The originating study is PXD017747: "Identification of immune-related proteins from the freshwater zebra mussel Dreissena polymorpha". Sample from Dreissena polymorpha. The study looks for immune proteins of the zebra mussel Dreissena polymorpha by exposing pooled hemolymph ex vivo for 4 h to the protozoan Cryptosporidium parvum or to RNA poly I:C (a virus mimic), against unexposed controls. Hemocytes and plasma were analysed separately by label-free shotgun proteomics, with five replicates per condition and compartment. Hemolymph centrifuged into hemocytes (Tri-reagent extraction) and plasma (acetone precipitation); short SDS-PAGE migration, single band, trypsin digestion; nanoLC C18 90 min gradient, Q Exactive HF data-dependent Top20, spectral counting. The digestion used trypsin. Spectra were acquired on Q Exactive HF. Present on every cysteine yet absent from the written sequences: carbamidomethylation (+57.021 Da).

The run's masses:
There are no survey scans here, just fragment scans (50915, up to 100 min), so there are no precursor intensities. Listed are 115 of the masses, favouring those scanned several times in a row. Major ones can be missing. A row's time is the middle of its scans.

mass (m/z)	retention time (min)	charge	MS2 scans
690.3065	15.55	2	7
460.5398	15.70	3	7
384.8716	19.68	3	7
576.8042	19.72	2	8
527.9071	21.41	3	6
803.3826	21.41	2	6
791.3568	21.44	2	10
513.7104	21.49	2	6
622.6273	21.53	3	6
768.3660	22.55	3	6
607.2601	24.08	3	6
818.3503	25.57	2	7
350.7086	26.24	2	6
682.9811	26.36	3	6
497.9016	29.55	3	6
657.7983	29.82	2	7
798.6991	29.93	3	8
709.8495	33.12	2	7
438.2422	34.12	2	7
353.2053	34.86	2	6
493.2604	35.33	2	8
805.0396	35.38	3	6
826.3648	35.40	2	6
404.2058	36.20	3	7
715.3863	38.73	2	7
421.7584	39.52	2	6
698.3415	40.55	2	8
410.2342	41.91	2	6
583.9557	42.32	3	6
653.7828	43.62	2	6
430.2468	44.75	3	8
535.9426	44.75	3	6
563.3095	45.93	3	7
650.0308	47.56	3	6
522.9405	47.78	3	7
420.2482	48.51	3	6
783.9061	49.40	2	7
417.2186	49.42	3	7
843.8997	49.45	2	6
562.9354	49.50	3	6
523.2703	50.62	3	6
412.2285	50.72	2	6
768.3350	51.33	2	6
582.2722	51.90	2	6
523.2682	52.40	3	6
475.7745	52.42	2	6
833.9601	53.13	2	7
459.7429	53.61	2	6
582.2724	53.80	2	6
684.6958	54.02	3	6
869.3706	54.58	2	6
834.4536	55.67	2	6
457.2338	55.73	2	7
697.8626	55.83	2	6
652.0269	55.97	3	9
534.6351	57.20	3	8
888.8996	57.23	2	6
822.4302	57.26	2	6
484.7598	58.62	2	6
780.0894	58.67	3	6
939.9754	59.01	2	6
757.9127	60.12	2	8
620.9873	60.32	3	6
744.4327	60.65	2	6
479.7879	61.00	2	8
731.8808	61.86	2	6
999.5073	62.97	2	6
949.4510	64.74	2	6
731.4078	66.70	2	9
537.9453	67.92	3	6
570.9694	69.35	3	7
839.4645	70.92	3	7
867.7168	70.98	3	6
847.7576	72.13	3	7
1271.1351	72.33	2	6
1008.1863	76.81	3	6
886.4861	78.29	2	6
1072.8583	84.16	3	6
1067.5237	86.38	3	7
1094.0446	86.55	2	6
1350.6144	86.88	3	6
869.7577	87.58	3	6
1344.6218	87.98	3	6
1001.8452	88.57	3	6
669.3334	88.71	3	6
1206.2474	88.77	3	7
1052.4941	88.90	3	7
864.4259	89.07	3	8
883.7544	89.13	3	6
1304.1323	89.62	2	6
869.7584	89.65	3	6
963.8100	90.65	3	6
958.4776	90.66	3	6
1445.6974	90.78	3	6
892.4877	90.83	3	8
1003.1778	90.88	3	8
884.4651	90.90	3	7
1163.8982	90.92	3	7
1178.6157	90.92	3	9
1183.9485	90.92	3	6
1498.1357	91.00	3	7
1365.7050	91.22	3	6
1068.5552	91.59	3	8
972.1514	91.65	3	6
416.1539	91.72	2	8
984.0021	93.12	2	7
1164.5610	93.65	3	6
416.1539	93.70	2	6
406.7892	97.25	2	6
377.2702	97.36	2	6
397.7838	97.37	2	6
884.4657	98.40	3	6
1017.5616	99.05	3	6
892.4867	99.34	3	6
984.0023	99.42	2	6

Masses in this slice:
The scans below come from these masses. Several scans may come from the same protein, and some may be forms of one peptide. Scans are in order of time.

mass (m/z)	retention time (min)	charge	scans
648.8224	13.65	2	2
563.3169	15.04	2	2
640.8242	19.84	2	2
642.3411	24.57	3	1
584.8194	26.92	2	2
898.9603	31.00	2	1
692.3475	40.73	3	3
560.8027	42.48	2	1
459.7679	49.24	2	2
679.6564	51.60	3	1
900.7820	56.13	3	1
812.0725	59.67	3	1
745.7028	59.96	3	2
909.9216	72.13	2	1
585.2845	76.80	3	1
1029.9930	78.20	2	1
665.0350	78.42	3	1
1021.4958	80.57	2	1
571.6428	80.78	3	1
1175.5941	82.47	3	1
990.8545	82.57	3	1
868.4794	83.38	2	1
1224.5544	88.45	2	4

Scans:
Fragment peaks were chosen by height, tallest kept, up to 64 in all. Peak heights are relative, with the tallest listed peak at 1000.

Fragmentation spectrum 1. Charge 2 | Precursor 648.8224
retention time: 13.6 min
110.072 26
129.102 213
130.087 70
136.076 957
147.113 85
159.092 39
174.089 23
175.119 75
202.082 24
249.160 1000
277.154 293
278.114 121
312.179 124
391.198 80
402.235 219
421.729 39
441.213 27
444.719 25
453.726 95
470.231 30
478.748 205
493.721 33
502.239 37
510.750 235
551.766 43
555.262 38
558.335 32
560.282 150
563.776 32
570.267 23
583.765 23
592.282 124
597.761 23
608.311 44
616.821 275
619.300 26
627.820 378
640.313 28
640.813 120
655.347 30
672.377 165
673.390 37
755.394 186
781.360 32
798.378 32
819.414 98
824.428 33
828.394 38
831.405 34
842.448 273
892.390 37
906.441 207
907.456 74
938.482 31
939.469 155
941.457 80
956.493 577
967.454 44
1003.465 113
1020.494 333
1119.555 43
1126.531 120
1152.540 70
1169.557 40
Best candidate: LYNSM(ox)NRPGTK (confidence 0.99)
From: Annexin (DPMN_098065, A0A9D4R6A9)
Fragment matches:
129.102  y1-H2O
130.087  y1-NH3
136.076  immonium Y
147.113  y1
174.089  internal-NS-CO
202.082  internal-NS
249.160  a2
277.154  b2
278.114  internal-YN
391.198  b3
402.235  y4
421.729  y8-CH4SO++
444.719  y8-H2O++
453.726  y8++
478.748  y9-CH4SO++
502.239  y9-NH3++
510.750  y9++
558.335  y5
560.282  y10-CH4SO++
583.765  y10-NH3++
592.282  y10++
616.821  precursor-CH4SO++
640.313  precursor-NH3++
655.347  y6-NH3
672.377  y6
819.414  y7
831.405  b7-CH4SO
842.448  y8-CH4SO
906.441  y8
956.493  y9-CH4SO
1003.465  y9-NH3
1020.494  y9
1119.555  y10-CH4SO

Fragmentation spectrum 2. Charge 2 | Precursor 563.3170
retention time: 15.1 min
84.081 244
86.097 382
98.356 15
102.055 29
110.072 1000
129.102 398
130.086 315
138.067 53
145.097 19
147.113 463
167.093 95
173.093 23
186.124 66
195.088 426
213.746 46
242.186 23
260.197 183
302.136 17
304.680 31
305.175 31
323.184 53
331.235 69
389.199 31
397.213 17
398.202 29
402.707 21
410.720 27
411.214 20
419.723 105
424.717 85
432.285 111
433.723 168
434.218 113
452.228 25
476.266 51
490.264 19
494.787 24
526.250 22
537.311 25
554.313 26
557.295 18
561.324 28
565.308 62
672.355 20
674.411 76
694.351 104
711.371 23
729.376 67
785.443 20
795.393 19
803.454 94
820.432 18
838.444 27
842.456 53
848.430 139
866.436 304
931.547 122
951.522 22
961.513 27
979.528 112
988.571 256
Best candidate: HGKEIETAIK (confidence 0.99)
From: Annexin (DPMN_098065, A0A9D4R6A9)
Fragment matches:
84.081  immonium K-NH3
86.097  immonium L/I
102.055  immonium E
110.072  immonium H
129.102  y1-H2O
130.086  y1-NH3
145.097  internal-TA-CO
147.113  y1
167.093  a2
173.093  internal-TA
186.124  internal-GK
195.088  b2
242.186  y2-H2O
260.197  y2
302.136  internal-ETA
305.175  b3-H2O
323.184  b3
331.235  y3
389.199  b7-H2O++
398.202  b7++
424.717  b8-H2O++
432.285  y4
433.723  b8++
434.218  b4-H2O
452.228  b4
490.264  b9++
494.787  y9++
537.311  a5
554.313  precursor-H2O++
561.324  y5
565.308  b5
674.411  y6
694.351  b6
785.443  y7-H2O
795.393  b7
803.454  y7
838.444  a8
848.430  b8-H2O
866.436  b8
931.547  y8
951.522  a9
961.513  b9-H2O
979.528  b9
988.571  y9

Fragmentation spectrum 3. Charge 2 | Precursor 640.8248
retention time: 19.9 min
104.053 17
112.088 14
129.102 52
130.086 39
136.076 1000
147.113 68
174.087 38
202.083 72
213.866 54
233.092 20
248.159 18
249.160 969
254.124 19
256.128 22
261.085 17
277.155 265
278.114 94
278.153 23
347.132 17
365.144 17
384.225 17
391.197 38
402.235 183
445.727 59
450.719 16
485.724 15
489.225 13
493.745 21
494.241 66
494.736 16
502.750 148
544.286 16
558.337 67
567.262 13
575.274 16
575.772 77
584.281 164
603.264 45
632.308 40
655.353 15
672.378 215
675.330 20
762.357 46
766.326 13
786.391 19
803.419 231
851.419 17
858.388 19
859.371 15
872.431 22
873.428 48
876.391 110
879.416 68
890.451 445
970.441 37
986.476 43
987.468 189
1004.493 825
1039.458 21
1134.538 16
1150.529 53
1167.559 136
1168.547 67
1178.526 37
Relative to scan 1, the neutral mass is about 16.00 Da lighter. Recurring here: scan 1's b2, b3, y1, y4, y5 and y6. Moved by the same mass, divided by the ion's charge: that scan's y7 to 803.419, y8 to 890.451, y8++ to 445.727, y9 to 1004.493, y9++ to 502.750.
Best candidate: LYNSMNRPGTK (confidence 0.99)
From: Annexin (DPMN_098065, A0A9D4R6A9)
Fragment matches:
104.053  immonium M
112.088  immonium R-NH3
129.102  y1-H2O
130.086  y1-NH3
136.076  immonium Y
147.113  y1
174.087  internal-NS-CO
202.083  internal-NS
248.159  y2
249.160  a2
256.128  internal-PGT
277.155  b2
278.114  internal-YN
347.132  internal-YNS-H2O
365.144  internal-YNS
384.225  y4-H2O
391.197  b3
402.235  y4
445.727  y8++
489.225  internal-SMNR
493.745  y9-H2O++
494.241  y9-NH3++
502.750  y9++
558.337  y5
575.274  y10-H2O++
575.772  y10-NH3++
584.281  y10++
632.308  precursor-NH3++
655.353  y6-NH3
672.378  y6
786.391  y7-NH3
803.419  y7
851.419  a7
873.428  y8-NH3
879.416  b7
890.451  y8
986.476  y9-H2O
987.468  y9-NH3
1004.493  y9
1134.538  b10
1150.529  y10-NH3
1167.559  y10

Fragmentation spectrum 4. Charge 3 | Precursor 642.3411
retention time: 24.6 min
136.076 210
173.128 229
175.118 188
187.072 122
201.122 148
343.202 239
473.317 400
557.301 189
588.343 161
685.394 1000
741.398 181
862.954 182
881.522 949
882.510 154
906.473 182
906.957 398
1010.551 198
Best candidate: LSGGEGAGASKEPVPDAVRK (confidence 0.90)
From: Uncharacterized protein (DPMN_139757, A0A9D4G9K4)
Fragment matches:
173.128  a2
201.122  b2
343.202  y6++
473.317  y4
588.343  y5
685.394  y6
741.398  y15++
862.954  y18++
881.522  y8
906.473  y19++
1010.551  y9

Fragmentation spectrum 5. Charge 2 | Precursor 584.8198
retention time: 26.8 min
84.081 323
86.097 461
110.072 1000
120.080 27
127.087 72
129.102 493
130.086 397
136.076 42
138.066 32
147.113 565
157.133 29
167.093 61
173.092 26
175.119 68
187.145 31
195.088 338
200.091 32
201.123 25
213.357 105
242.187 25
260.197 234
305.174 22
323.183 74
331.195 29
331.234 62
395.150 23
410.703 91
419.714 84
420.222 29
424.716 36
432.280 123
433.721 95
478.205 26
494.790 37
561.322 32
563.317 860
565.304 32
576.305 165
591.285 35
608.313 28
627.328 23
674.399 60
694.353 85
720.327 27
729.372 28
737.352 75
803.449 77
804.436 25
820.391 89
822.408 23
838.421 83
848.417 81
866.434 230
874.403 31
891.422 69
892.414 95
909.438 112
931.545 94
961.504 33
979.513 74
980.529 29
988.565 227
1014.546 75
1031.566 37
Relative to scan 2, this peptide measures about 43.01 Da heavier. The peaks in common include scan 2's b2, y1, y2, y3, y4, y5, y6 and y7. Shifted by that mass: that scan's b5 to 608.313, b6 to 737.352, b8 to 909.438, y9 to 1031.566.
Best candidate: HGK(carb)EIETAIK (confidence 0.80); or (carb)-HGKEIETAIK (confidence 0.05)
Too few site-determining ions to place the modification firmly.
From: Annexin (DPMN_098065, A0A9D4R6A9)
Fragment matches, taking the likeliest candidate:
84.081  immonium K-NH3
86.097  immonium L/I
110.072  immonium H
129.102  y1-H2O
130.086  y1-NH3
147.113  y1
167.093  a2
173.092  internal-TA
195.088  b2
242.187  y2-H2O
260.197  y2
331.234  y3
410.703  b7-H2O++
432.280  y4
478.205  b4-NH3
561.322  y5
576.305  precursor-NH3++
591.285  b5-NH3
608.313  b5
674.399  y6
720.327  b6-NH3
737.352  b6
803.449  y7
820.391  b7-H2O
891.422  b8-H2O
892.414  b8-NH3
909.438  b8
1014.546  y9-NH3
1031.566  y9

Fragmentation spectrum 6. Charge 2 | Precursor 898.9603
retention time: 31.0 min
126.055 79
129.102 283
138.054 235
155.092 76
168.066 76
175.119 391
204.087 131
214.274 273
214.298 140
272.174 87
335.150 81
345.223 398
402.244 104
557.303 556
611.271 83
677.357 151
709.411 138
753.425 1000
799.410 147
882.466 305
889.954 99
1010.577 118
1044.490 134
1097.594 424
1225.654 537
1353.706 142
Compared with scan 4, the neutral mass is about 128.10 Da lighter. Moved by the same mass, divided by the ion's charge: scan 4's y4 to 345.223 (y3 here), y6 to 557.303 (y5 here), y8 to 753.425 (y7 here), y9 to 882.466 (y8 here), y15++ to 677.357 (y14++ here).
Best candidate: LSGGEGAGASKEPVPDAVR (confidence 0.99)
From: Uncharacterized protein (DPMN_139757, A0A9D4G9K4)
Fragment matches:
175.119  y1
345.223  y3
557.303  y5
611.271  b8-H2O
677.357  y14++
753.425  y7
882.466  y8
889.954  precursor-H2O++
1044.490  b12
1097.594  y10
1225.654  y12
1353.706  y14

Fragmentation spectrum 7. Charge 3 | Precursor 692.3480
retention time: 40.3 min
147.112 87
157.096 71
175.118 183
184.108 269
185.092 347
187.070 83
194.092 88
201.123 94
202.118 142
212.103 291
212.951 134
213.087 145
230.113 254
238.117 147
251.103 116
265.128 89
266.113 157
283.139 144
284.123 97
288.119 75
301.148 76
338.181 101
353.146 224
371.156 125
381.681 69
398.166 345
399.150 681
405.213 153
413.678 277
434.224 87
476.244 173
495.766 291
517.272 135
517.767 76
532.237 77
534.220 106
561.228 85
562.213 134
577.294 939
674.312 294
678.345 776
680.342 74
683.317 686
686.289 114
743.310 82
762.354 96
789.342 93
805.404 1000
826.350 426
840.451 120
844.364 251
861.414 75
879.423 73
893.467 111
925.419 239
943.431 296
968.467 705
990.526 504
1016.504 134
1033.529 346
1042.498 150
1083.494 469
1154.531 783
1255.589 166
Best candidate: M(ox)ATHTQGTVVPSK(carb)PFSAEK (confidence 0.30); or MATH(ox)TQGTVVPSK(carb)PFSAEK (confidence 0.05)
Too few site-determining ions to place the modification firmly.
From: Annexin (DPMN_098065, A0A9D4R6A9), if the peptide is right
Fragment matches, taking the likeliest candidate:
147.112  y1
288.119  internal-SAE
413.678  b8-H2O++
434.224  y4
517.272  y9++
532.237  internal-PFSAE
678.345  y6
686.289  b6
743.310  b7
826.350  b8-H2O
844.364  b8
925.419  b9-H2O
943.431  b9
1016.504  y9-NH3
1033.529  y9
1042.498  b10

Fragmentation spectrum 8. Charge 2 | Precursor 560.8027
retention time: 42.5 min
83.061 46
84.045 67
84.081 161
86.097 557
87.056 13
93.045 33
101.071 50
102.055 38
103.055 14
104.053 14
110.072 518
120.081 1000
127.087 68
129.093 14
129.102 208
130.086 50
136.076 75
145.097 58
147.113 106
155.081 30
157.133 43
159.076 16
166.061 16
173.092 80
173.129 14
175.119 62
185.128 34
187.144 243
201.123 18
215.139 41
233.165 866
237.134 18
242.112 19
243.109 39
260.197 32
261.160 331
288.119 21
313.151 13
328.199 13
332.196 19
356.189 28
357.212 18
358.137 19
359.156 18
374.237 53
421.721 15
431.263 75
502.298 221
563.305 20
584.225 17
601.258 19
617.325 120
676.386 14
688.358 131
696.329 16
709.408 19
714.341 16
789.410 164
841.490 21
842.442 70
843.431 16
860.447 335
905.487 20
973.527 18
Best candidate: FLATADAGNIK (confidence 0.99)
From: Choice-of-anchor I domain-containing protein (DPMN_115196, A0A9D4KM07)
Fragment matches:
84.081  immonium K-NH3
86.097  immonium L/I
87.056  immonium N
120.081  immonium F
129.102  y1-H2O
130.086  y1-NH3
145.097  internal-AT-CO
147.113  y1
155.081  internal-AT-H2O
157.133  internal-LA-CO
173.092  internal-AT
185.128  internal-LA
233.165  a2
243.109  internal-AGN
260.197  y2
261.160  b2
288.119  internal-TAD
332.196  b3
357.212  y3-NH3
358.137  internal-DAGN
359.156  internal-ATAD
374.237  y3
421.721  y9-H2O++
431.263  y4
502.298  y5
617.325  y6
688.358  y7
789.410  y8
842.442  y9-H2O
860.447  y9
973.527  y10

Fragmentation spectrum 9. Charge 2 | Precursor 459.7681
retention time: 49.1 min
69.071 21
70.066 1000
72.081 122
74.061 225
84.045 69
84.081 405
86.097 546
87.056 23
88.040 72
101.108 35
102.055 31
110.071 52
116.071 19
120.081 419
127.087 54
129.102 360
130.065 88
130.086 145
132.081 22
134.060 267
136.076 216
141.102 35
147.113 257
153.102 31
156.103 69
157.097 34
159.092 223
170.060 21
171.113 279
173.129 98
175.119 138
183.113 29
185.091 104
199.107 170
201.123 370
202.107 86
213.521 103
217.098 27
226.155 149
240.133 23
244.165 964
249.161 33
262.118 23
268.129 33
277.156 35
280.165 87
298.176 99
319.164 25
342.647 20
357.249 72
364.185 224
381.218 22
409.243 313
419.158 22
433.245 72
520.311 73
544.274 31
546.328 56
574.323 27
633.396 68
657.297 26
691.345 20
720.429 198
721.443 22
Best candidate: TPSLYIPK (confidence 0.99)
From: Choice-of-anchor I domain-containing protein (DPMN_115196, A0A9D4KM07)
Fragment matches:
70.066  immonium P
74.061  a1
84.081  immonium K-NH3
86.097  immonium L/I
101.108  immonium K
129.102  y1-H2O
130.086  y1-NH3
136.076  immonium Y
147.113  y1
157.097  internal-PS-CO
171.113  a2
173.129  internal-SL-CO
183.113  internal-SL-H2O
185.091  internal-PS
199.107  b2
201.123  internal-SL
226.155  y2-H2O
244.165  y2
249.161  internal-LY-CO
268.129  b3-H2O
277.156  internal-LY
280.165  internal-PSL-H2O
298.176  internal-PSL
357.249  y3
364.185  internal-SLY
409.243  y7++
520.311  y4
544.274  b5-H2O
574.323  internal-PSLYI
633.396  y5
720.429  y6

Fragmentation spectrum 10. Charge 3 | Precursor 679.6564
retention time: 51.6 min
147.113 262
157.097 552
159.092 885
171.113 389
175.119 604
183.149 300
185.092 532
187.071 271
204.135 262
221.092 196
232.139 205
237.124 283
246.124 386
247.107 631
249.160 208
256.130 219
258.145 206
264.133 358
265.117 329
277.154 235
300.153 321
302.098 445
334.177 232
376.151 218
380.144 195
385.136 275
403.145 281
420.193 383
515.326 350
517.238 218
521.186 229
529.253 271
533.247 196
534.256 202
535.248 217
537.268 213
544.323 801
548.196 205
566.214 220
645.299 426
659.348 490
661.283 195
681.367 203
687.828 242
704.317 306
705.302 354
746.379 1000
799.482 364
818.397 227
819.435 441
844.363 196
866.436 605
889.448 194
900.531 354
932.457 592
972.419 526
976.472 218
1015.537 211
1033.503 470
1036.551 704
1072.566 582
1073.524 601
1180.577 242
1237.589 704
Best candidate: QYTAAQHGFTWSDNAIAR (confidence 0.99)
From: Choice-of-anchor I domain-containing protein (DPMN_115196, A0A9D4KM07)
Fragment matches:
159.092  immonium W
175.119  y1
264.133  a2
376.151  b3-NH3
420.193  b8-H2O++
517.238  b5-H2O
535.248  b5
544.323  y5
645.299  b6-H2O
659.348  y6
687.828  y12++
746.379  y7
932.457  y8
1033.503  y9
1180.577  y10
1237.589  y11

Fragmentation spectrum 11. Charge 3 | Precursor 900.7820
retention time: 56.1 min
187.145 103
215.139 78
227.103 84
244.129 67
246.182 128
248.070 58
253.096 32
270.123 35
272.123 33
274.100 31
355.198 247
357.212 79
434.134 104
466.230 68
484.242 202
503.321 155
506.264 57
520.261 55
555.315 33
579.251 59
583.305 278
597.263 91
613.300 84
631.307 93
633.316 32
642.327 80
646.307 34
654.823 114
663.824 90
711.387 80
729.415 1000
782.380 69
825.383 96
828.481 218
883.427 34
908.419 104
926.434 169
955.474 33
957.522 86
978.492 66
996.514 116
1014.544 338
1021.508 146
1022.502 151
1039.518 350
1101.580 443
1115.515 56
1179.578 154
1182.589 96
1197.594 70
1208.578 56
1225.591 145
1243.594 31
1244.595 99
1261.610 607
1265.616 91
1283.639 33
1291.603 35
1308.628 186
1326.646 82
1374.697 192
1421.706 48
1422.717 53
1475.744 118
Best candidate: no peptide assigned

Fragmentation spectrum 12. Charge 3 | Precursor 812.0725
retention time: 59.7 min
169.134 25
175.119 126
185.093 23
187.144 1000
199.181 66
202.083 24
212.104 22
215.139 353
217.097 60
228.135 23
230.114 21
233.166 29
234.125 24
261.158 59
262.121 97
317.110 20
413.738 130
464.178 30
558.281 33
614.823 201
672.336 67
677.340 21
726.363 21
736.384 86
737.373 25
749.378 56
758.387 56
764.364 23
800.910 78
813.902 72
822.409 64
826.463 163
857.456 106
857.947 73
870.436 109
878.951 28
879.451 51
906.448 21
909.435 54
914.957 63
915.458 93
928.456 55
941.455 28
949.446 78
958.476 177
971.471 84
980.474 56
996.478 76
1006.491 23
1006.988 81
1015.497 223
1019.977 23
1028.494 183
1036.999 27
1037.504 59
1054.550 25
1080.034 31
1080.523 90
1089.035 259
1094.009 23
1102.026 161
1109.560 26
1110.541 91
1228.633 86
Best candidate: no peptide assigned

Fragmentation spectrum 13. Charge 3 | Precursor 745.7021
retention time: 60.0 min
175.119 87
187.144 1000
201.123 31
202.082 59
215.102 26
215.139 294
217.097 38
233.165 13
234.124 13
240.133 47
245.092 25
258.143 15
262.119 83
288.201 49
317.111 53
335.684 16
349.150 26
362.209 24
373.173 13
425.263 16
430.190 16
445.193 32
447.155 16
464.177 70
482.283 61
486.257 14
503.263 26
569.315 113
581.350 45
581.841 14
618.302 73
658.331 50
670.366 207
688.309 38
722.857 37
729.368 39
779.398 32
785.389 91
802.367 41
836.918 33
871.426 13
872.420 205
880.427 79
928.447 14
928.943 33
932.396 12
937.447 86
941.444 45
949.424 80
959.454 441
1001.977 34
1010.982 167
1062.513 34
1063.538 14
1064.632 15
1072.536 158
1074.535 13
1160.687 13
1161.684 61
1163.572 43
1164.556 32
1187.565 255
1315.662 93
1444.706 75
Best candidate: TLFNSDIEKDISSDTSGHLR (confidence 0.99)
From: Annexin (DPMN_098065, A0A9D4R6A9)
Fragment matches:
175.119  y1
187.144  a2
201.123  internal-IS
202.082  internal-NS
215.139  b2
234.124  internal-FN-CO
240.133  internal-EK-H2O
258.143  internal-EK
262.119  internal-FN
288.201  y2
317.111  internal-NSD
335.684  y6++
349.150  internal-FNS
362.209  b3
373.173  internal-EKD
425.263  y3
445.193  internal-SDIE
464.177  internal-FNSD
482.283  y4
486.257  internal-DIEK
569.315  y5
658.331  y12++
670.366  y6
722.857  y13++
779.398  y14++
785.389  y7
836.918  y15++
871.426  y16-H2O++
872.420  y8
880.427  y16++
928.447  y17-H2O++
928.943  y17-NH3++
937.447  y17++
941.444  y9-H2O
959.454  y9
1001.977  y18-H2O++
1010.982  y18++
1072.536  y10
1163.572  b10
1187.565  y11
1315.662  y12
1444.706  y13

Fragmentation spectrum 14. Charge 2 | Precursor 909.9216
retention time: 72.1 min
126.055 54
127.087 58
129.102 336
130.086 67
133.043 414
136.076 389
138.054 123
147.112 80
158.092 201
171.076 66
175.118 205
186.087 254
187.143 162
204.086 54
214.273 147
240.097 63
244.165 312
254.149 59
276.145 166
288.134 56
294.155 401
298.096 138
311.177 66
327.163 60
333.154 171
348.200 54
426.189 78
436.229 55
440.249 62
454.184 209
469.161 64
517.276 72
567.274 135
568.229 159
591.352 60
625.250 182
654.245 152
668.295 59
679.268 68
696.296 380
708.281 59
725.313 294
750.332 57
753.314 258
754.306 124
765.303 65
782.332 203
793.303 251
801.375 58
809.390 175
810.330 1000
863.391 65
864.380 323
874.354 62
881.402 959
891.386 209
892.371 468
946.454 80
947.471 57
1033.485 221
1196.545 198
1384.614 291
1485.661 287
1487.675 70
Best candidate: NAFTGMYSHLEMFGGR as its M+1 isotope (confidence 0.90)
From: Choice-of-anchor I domain-containing protein (DPMN_115196, A0A9D4KM07)
Fragment matches:
136.076  immonium Y
158.092  a2
175.118  y1
186.087  b2
333.154  b3
436.229  y4
567.274  y5
809.390  y7
946.454  y8
1033.485  y9
1196.545  y10
1384.614  y12
1485.661  y13

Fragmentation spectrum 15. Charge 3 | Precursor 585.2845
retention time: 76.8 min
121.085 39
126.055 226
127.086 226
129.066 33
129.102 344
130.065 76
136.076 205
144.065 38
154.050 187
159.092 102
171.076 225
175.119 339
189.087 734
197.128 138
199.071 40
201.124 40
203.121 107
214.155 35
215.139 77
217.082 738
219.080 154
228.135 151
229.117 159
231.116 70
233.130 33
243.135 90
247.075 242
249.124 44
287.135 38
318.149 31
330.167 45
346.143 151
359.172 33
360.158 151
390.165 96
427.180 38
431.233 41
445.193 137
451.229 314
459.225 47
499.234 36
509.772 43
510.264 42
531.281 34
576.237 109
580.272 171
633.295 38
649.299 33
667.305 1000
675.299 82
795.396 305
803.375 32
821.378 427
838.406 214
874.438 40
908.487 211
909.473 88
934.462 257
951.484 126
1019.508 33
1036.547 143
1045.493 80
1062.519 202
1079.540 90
Best candidate: SEIDMVQIK(carb)SEFER (confidence 0.90)
From: Annexin (DPMN_098065, A0A9D4R6A9)
Fragment matches:
175.119  y1
189.087  a2
199.071  b2-H2O
201.124  internal-ID-CO
203.121  internal-MV-CO
215.139  internal-EI-CO
217.082  b2
219.080  internal-DM-CO
228.135  internal-VQ
229.117  internal-ID
231.116  internal-MV
243.135  internal-EI
247.075  internal-DM
287.135  y2-NH3
330.167  b3
346.143  internal-DMV
359.172  internal-MVQ
360.158  internal-IDM
427.180  b4-H2O
445.193  b4
451.229  y3
459.225  internal-IDMV
531.281  y8-H2O++
576.237  b5
580.272  y4
649.299  y5-H2O
667.305  y5
675.299  b6
821.378  y6-NH3
838.406  y6
934.462  y7-NH3
951.484  y7
1062.519  y8-NH3
1079.540  y8

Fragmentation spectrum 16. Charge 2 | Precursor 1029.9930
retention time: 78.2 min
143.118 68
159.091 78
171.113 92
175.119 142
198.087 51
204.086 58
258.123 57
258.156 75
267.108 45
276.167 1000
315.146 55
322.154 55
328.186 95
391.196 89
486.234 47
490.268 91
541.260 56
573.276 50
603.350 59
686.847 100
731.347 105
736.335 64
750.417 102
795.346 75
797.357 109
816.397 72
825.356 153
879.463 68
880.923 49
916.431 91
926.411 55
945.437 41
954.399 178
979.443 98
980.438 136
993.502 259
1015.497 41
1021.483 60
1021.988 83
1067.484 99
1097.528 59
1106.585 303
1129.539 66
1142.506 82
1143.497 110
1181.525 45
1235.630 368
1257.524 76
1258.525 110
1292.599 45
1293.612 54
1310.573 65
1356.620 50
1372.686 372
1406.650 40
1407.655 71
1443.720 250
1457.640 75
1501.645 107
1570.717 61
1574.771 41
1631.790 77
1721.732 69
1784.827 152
Best candidate: LVDFLNYNVGQPNFDM(ox)R as its M+1 isotope (confidence 0.80)
From: Choice-of-anchor I domain-containing protein (DPMN_115196, A0A9D4KM07), if the peptide is right
Fragment matches:
175.119  y1
258.156  y2-CH4SO
322.154  y2
328.186  b3
731.347  y6-CH4SO
795.346  y6
916.431  y8-CH4SO
980.438  y8
1015.497  y9-CH4SO
1129.539  y10-CH4SO
1292.599  y11-CH4SO
1293.612  y11-CH4SO isotope
1406.650  y12-CH4SO
1407.655  y12-CH4SO isotope

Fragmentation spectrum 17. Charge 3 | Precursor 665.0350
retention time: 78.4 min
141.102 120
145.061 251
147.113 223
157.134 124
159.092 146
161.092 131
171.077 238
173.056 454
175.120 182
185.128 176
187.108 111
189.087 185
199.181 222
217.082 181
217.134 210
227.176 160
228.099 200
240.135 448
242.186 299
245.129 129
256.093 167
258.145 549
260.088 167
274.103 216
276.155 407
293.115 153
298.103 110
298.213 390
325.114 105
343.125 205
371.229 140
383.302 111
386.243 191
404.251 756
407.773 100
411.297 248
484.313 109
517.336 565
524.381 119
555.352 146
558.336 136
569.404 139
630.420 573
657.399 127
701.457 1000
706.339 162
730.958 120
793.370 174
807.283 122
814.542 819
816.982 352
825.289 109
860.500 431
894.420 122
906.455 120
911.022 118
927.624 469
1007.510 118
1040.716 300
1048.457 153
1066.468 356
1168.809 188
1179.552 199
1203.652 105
Best candidate: GDTSGDYEKLLLALIKEK (confidence 0.99)
From: Annexin (DPMN_098065, A0A9D4R6A9)
Fragment matches:
145.061  a2
147.113  y1
157.134  internal-LA-CO
161.092  internal-TS-CO
171.077  internal-TS-H2O
173.056  b2
185.128  internal-LA
189.087  internal-TS
199.181  internal-LL-CO
217.082  internal-DT
227.176  internal-LL
242.186  internal-KL
256.093  b3-H2O
258.145  y2-H2O
260.088  internal-SGD
274.103  b3
276.155  y2
293.115  internal-YE
298.213  internal-LLA
343.125  b4-H2O
371.229  internal-EKL
386.243  y3-H2O
404.251  y3
407.773  y7++
411.297  internal-LLLA
484.313  internal-EKLL
517.336  y4
630.420  y5
701.457  y6
730.958  y12++
807.283  b8-H2O
814.542  y7
816.982  y14++
825.289  b8
860.500  y15++
911.022  y16++
927.624  y8
1040.716  y9
1048.457  b10-H2O
1066.468  b10
1168.809  y10
1179.552  b11

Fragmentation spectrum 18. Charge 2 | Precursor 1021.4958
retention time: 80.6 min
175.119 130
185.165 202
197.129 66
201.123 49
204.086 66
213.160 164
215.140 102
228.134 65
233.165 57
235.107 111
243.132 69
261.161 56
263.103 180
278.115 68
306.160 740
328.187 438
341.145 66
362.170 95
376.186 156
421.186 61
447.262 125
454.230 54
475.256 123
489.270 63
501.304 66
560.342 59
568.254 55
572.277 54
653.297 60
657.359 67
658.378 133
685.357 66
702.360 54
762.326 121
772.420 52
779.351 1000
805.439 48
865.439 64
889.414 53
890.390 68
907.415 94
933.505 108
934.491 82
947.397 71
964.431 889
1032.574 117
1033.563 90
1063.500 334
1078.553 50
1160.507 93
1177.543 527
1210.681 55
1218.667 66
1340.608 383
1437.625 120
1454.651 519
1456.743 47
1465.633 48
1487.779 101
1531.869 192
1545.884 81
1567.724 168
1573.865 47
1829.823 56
Best candidate: LVDFLNYNVGQPNFDMR (confidence 0.99)
From: Choice-of-anchor I domain-containing protein (DPMN_115196, A0A9D4KM07)
Fragment matches:
175.119  y1
185.165  a2
213.160  b2
228.134  internal-LN
233.165  internal-FL-CO
235.107  internal-DF-CO
261.161  internal-FL
263.103  internal-DF
278.115  internal-NY
306.160  y2
328.187  b3
362.170  internal-VDF
376.186  internal-DFL
421.186  y3
447.262  a4
475.256  b4
568.254  y4
685.357  b6-NH3
762.326  y6-NH3
779.351  y6
865.439  b7
890.390  y7-NH3
907.415  y7
947.397  y8-NH3
964.431  y8
1063.500  y9
1078.553  b9
1160.507  y10-NH3
1177.543  y10
1340.608  y11
1437.625  y12-NH3
1454.651  y12
1567.724  y13
1829.823  y15

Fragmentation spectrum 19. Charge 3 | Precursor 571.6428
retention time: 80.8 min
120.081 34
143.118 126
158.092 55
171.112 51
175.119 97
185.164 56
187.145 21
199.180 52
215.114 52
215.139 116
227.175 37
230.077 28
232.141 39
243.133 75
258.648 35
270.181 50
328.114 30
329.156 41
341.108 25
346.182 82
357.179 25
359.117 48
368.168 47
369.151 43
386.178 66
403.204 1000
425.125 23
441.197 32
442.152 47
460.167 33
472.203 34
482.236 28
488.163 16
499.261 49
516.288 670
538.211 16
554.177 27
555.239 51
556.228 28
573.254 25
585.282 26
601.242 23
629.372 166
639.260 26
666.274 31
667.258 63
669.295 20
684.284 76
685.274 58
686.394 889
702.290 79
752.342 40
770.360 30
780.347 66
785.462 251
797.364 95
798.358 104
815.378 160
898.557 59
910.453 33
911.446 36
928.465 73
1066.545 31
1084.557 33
Best candidate: LENDETLLVGILGNGR (confidence 0.75)
Fragment matches:
143.118  internal-GI-CO
158.092  y1-NH3
171.112  internal-GI
175.119  y1
199.180  internal-LL-CO
215.114  y2-NH3
215.139  a2
227.175  internal-LL
230.077  internal-ND
232.141  y2
243.133  b2
258.648  y5++
270.181  internal-LVG
329.156  y3-NH3
341.108  internal-END-H2O
346.182  y3
357.179  b3
359.117  internal-END
386.178  y4-NH3
403.204  y4
460.167  internal-NDET
472.203  b4
488.163  internal-ENDE
499.261  y5-NH3
516.288  y5
573.254  a5
601.242  b5
629.372  y6
684.284  b6-H2O
685.274  b6-NH3
686.394  y7
702.290  b6
785.462  y8
797.364  b7-H2O
798.358  b7-NH3
815.378  b7
898.557  y9
910.453  b8-H2O
911.446  b8-NH3
928.465  b8
1066.545  b10-H2O
1084.557  b10

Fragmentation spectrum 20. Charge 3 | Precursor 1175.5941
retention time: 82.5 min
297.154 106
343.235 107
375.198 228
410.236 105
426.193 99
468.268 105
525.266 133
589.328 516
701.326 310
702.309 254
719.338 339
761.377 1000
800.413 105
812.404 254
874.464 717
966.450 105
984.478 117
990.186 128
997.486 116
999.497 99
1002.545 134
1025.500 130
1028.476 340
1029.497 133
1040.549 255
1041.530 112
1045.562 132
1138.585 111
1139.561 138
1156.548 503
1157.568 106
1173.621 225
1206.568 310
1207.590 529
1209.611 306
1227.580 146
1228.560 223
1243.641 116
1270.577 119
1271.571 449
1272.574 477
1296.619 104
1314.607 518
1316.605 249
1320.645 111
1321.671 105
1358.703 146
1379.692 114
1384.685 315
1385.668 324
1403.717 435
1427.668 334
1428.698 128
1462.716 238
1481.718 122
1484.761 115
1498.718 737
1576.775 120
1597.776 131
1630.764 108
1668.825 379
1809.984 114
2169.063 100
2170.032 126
Best candidate: FTQGEGVPQAIDICGGLIAVALSAQTDTNEGHVR (confidence 0.90)
From: Choice-of-anchor I domain-containing protein (DPMN_115196, A0A9D4KM07)
Fragment matches:
297.154  internal-PQA
468.268  y4
525.266  internal-PQAID
701.326  b7-H2O
702.309  b7-NH3
719.338  b7
812.404  y7
997.486  b10-H2O
1028.476  y9
1156.548  y10
1227.580  y11
1314.607  y12
1403.717  y27++
1427.668  y13
1481.718  y14-NH3
1498.718  y14
1597.776  y15
1630.764  b16
1668.825  y16
2169.063  y21

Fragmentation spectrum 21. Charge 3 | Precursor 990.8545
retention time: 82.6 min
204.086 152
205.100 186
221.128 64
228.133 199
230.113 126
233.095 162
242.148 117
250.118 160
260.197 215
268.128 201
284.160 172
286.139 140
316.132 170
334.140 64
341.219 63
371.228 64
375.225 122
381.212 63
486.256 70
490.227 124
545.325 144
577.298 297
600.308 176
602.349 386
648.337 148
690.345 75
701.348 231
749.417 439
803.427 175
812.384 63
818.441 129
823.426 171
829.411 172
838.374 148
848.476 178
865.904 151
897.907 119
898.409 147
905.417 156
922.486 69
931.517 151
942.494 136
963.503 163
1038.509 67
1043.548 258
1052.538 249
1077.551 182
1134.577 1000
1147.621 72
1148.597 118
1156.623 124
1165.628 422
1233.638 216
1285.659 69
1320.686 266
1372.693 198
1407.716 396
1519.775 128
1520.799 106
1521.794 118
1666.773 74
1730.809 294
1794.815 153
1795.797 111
Best candidate: SFKPLSYTQLPTSLSSVGNDVFGGLDLK (confidence 0.99)
From: Choice-of-anchor I domain-containing protein (DPMN_115196, A0A9D4KM07)
Fragment matches:
228.133  internal-GGL
230.113  internal-TQ
242.148  internal-QL
260.197  y2
268.128  internal-PTS-H2O
286.139  internal-PTS
375.225  y3
486.256  internal-PTSLS
545.325  y5
602.349  y6
690.345  internal-PLSYTQ
749.417  y7
823.426  b7
848.476  y8
963.503  y9
1052.538  b9
1077.551  y10
1134.577  y11
1147.621  b10-H2O
1148.597  b10-NH3
1165.628  b10
1233.638  y12
1320.686  y13
1407.716  y14
1520.799  y15
1521.794  y15 isotope

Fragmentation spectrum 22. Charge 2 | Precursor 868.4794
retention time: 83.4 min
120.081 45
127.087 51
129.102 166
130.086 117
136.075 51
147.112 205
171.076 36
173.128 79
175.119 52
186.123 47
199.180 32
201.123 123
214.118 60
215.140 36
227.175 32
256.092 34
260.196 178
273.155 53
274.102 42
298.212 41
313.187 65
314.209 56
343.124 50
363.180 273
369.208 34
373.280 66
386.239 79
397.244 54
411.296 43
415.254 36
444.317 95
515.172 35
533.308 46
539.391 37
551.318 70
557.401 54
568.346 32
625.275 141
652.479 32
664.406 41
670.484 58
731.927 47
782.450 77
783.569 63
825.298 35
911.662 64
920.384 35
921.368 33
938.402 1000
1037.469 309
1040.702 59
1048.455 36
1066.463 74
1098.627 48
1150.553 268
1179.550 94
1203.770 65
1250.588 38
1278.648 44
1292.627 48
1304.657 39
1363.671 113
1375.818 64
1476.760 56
Compared with scan 17, the neutral mass is about 257.14 Da lighter. Recurring here: that scan's b3, b10, b11 and y1. Moved by the same mass: that scan's y4 to 260.196 (y2 here), y5 to 373.280 (y3 here), y6 to 444.317 (y4 here), y7 to 557.401 (y5 here), y8 to 670.484 (y6 here).
Best candidate: GDTSGDYEKLLLALIK (confidence 0.99)
From: Annexin (DPMN_098065, A0A9D4R6A9)
Fragment matches:
129.102  y1-H2O
130.086  y1-NH3
136.075  immonium Y
147.112  y1
256.092  b3-H2O
260.196  y2
274.102  b3
298.212  internal-LLA
343.124  b4-H2O
373.280  y3
411.296  internal-LLLA
444.317  y4
515.172  b6-H2O
557.401  y5
670.484  y6
731.927  y13++
782.450  y14++
783.569  y7
911.662  y8
1040.702  y9
1048.455  b10-H2O
1066.463  b10
1179.550  b11
1203.770  y10
1292.627  b12
1363.671  b13
1375.818  y12
1476.760  b14

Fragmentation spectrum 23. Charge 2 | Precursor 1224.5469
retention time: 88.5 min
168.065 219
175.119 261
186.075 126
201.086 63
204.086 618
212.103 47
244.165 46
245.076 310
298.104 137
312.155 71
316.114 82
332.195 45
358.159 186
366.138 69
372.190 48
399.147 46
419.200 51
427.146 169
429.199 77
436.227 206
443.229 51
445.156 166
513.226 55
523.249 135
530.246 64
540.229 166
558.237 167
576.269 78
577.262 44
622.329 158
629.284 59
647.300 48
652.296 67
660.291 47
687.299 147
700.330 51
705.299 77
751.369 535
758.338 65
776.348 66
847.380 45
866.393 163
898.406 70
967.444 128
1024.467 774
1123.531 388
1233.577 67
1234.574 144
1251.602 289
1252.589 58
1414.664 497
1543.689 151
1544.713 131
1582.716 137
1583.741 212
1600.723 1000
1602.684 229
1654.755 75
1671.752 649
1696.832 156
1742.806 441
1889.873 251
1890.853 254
Best candidate: EADELFAAGEYQVGTDESVFNR as its M+1 isotope (confidence 0.90)
From: Annexin (DPMN_098065, A0A9D4R6A9)
Fragment matches:
175.119  y1
201.086  b2
245.076  internal-DE
298.104  b3-H2O
316.114  b3
332.195  internal-LFA
358.159  internal-DEL
419.200  y3-NH3
427.146  b4-H2O
429.199  internal-ADEL
436.227  y3
445.156  b4
530.246  a5
540.229  b5-H2O
558.237  b5
622.329  y5
687.299  b6-H2O
705.299  b6
751.369  y6
758.338  b7-H2O
776.348  b7
847.380  b8
866.393  y7
967.444  y8
1024.467  y9
1123.531  y10
1233.577  y11-H2O
1234.574  y11-NH3
1251.602  y11
1414.664  y12
1543.689  y13
1582.716  y14-H2O
1600.723  y14
1654.755  y15-NH3
1671.752  y15
1742.806  y16
1889.873  y17

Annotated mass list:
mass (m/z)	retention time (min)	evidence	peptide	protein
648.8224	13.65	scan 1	LYNSM(ox)NRPGTK	Annexin (A0A9D4R6A9)
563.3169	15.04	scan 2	HGKEIETAIK	Annexin (A0A9D4R6A9)
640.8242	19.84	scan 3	LYNSMNRPGTK	Annexin (A0A9D4R6A9)
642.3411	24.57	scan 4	LSGGEGAGASKEPVPDAVRK	Uncharacterized protein (A0A9D4G9K4)
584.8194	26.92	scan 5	HGK(carb)EIETAIK (site uncertain)	Annexin (A0A9D4R6A9)
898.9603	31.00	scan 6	LSGGEGAGASKEPVPDAVR	Uncharacterized protein (A0A9D4G9K4)
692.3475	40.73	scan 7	M(ox)ATHTQGTVVPSK(carb)PFSAEK (only a guess)	Annexin (A0A9D4R6A9), if the peptide is right
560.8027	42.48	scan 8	FLATADAGNIK	Choice-of-anchor I domain-containing protein (A0A9D4KM07)
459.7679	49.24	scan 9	TPSLYIPK	Choice-of-anchor I domain-containing protein (A0A9D4KM07)
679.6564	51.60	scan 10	QYTAAQHGFTWSDNAIAR	Choice-of-anchor I domain-containing protein (A0A9D4KM07)
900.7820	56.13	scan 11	not assigned	-
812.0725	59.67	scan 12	not assigned	-
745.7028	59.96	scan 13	TLFNSDIEKDISSDTSGHLR	Annexin (A0A9D4R6A9)
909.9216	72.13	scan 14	NAFTGMYSHLEMFGGR as its M+1 isotope	Choice-of-anchor I domain-containing protein (A0A9D4KM07)
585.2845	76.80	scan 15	SEIDMVQIK(carb)SEFER	Annexin (A0A9D4R6A9)
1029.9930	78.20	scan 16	LVDFLNYNVGQPNFDM(ox)R as its M+1 isotope (uncertain)	Choice-of-anchor I domain-containing protein (A0A9D4KM07), if the peptide is right
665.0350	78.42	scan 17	GDTSGDYEKLLLALIKEK	Annexin (A0A9D4R6A9)
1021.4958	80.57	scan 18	LVDFLNYNVGQPNFDMR	Choice-of-anchor I domain-containing protein (A0A9D4KM07)
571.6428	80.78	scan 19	LENDETLLVGILGNGR (uncertain)	-
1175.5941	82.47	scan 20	FTQGEGVPQAIDICGGLIAVALSAQTDTNEGHVR	Choice-of-anchor I domain-containing protein (A0A9D4KM07)
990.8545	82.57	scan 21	SFKPLSYTQLPTSLSSVGNDVFGGLDLK	Choice-of-anchor I domain-containing protein (A0A9D4KM07)
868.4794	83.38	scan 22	GDTSGDYEKLLLALIK	Annexin (A0A9D4R6A9)
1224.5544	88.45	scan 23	EADELFAAGEYQVGTDESVFNR as its M+1 isotope	Annexin (A0A9D4R6A9)

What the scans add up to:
- Scans 1, 2, 3, 5, 13, 15, 17, 22 and 23: 7 peptides of Annexin (DPMN_098065, A0A9D4R6A9). These scans cover residues 140-159, 184-205, 226-235, 264-274, 286-299 and 311-328 of its 328 residues. Scan 7 may belong here too.
- Scans 4 and 6: 2 peptides of Uncharacterized protein (DPMN_139757, A0A9D4G9K4). These scans cover residues 95-114 of its 186 residues.
- Scans 8, 9, 10, 14, 18, 20 and 21: 7 peptides of Choice-of-anchor I domain-containing protein (DPMN_115196, A0A9D4KM07). These scans cover residues 25-52, 95-128, 204-220, 223-230, 329-357 and 390-405 of its 575 residues. Scan 16 may belong here too.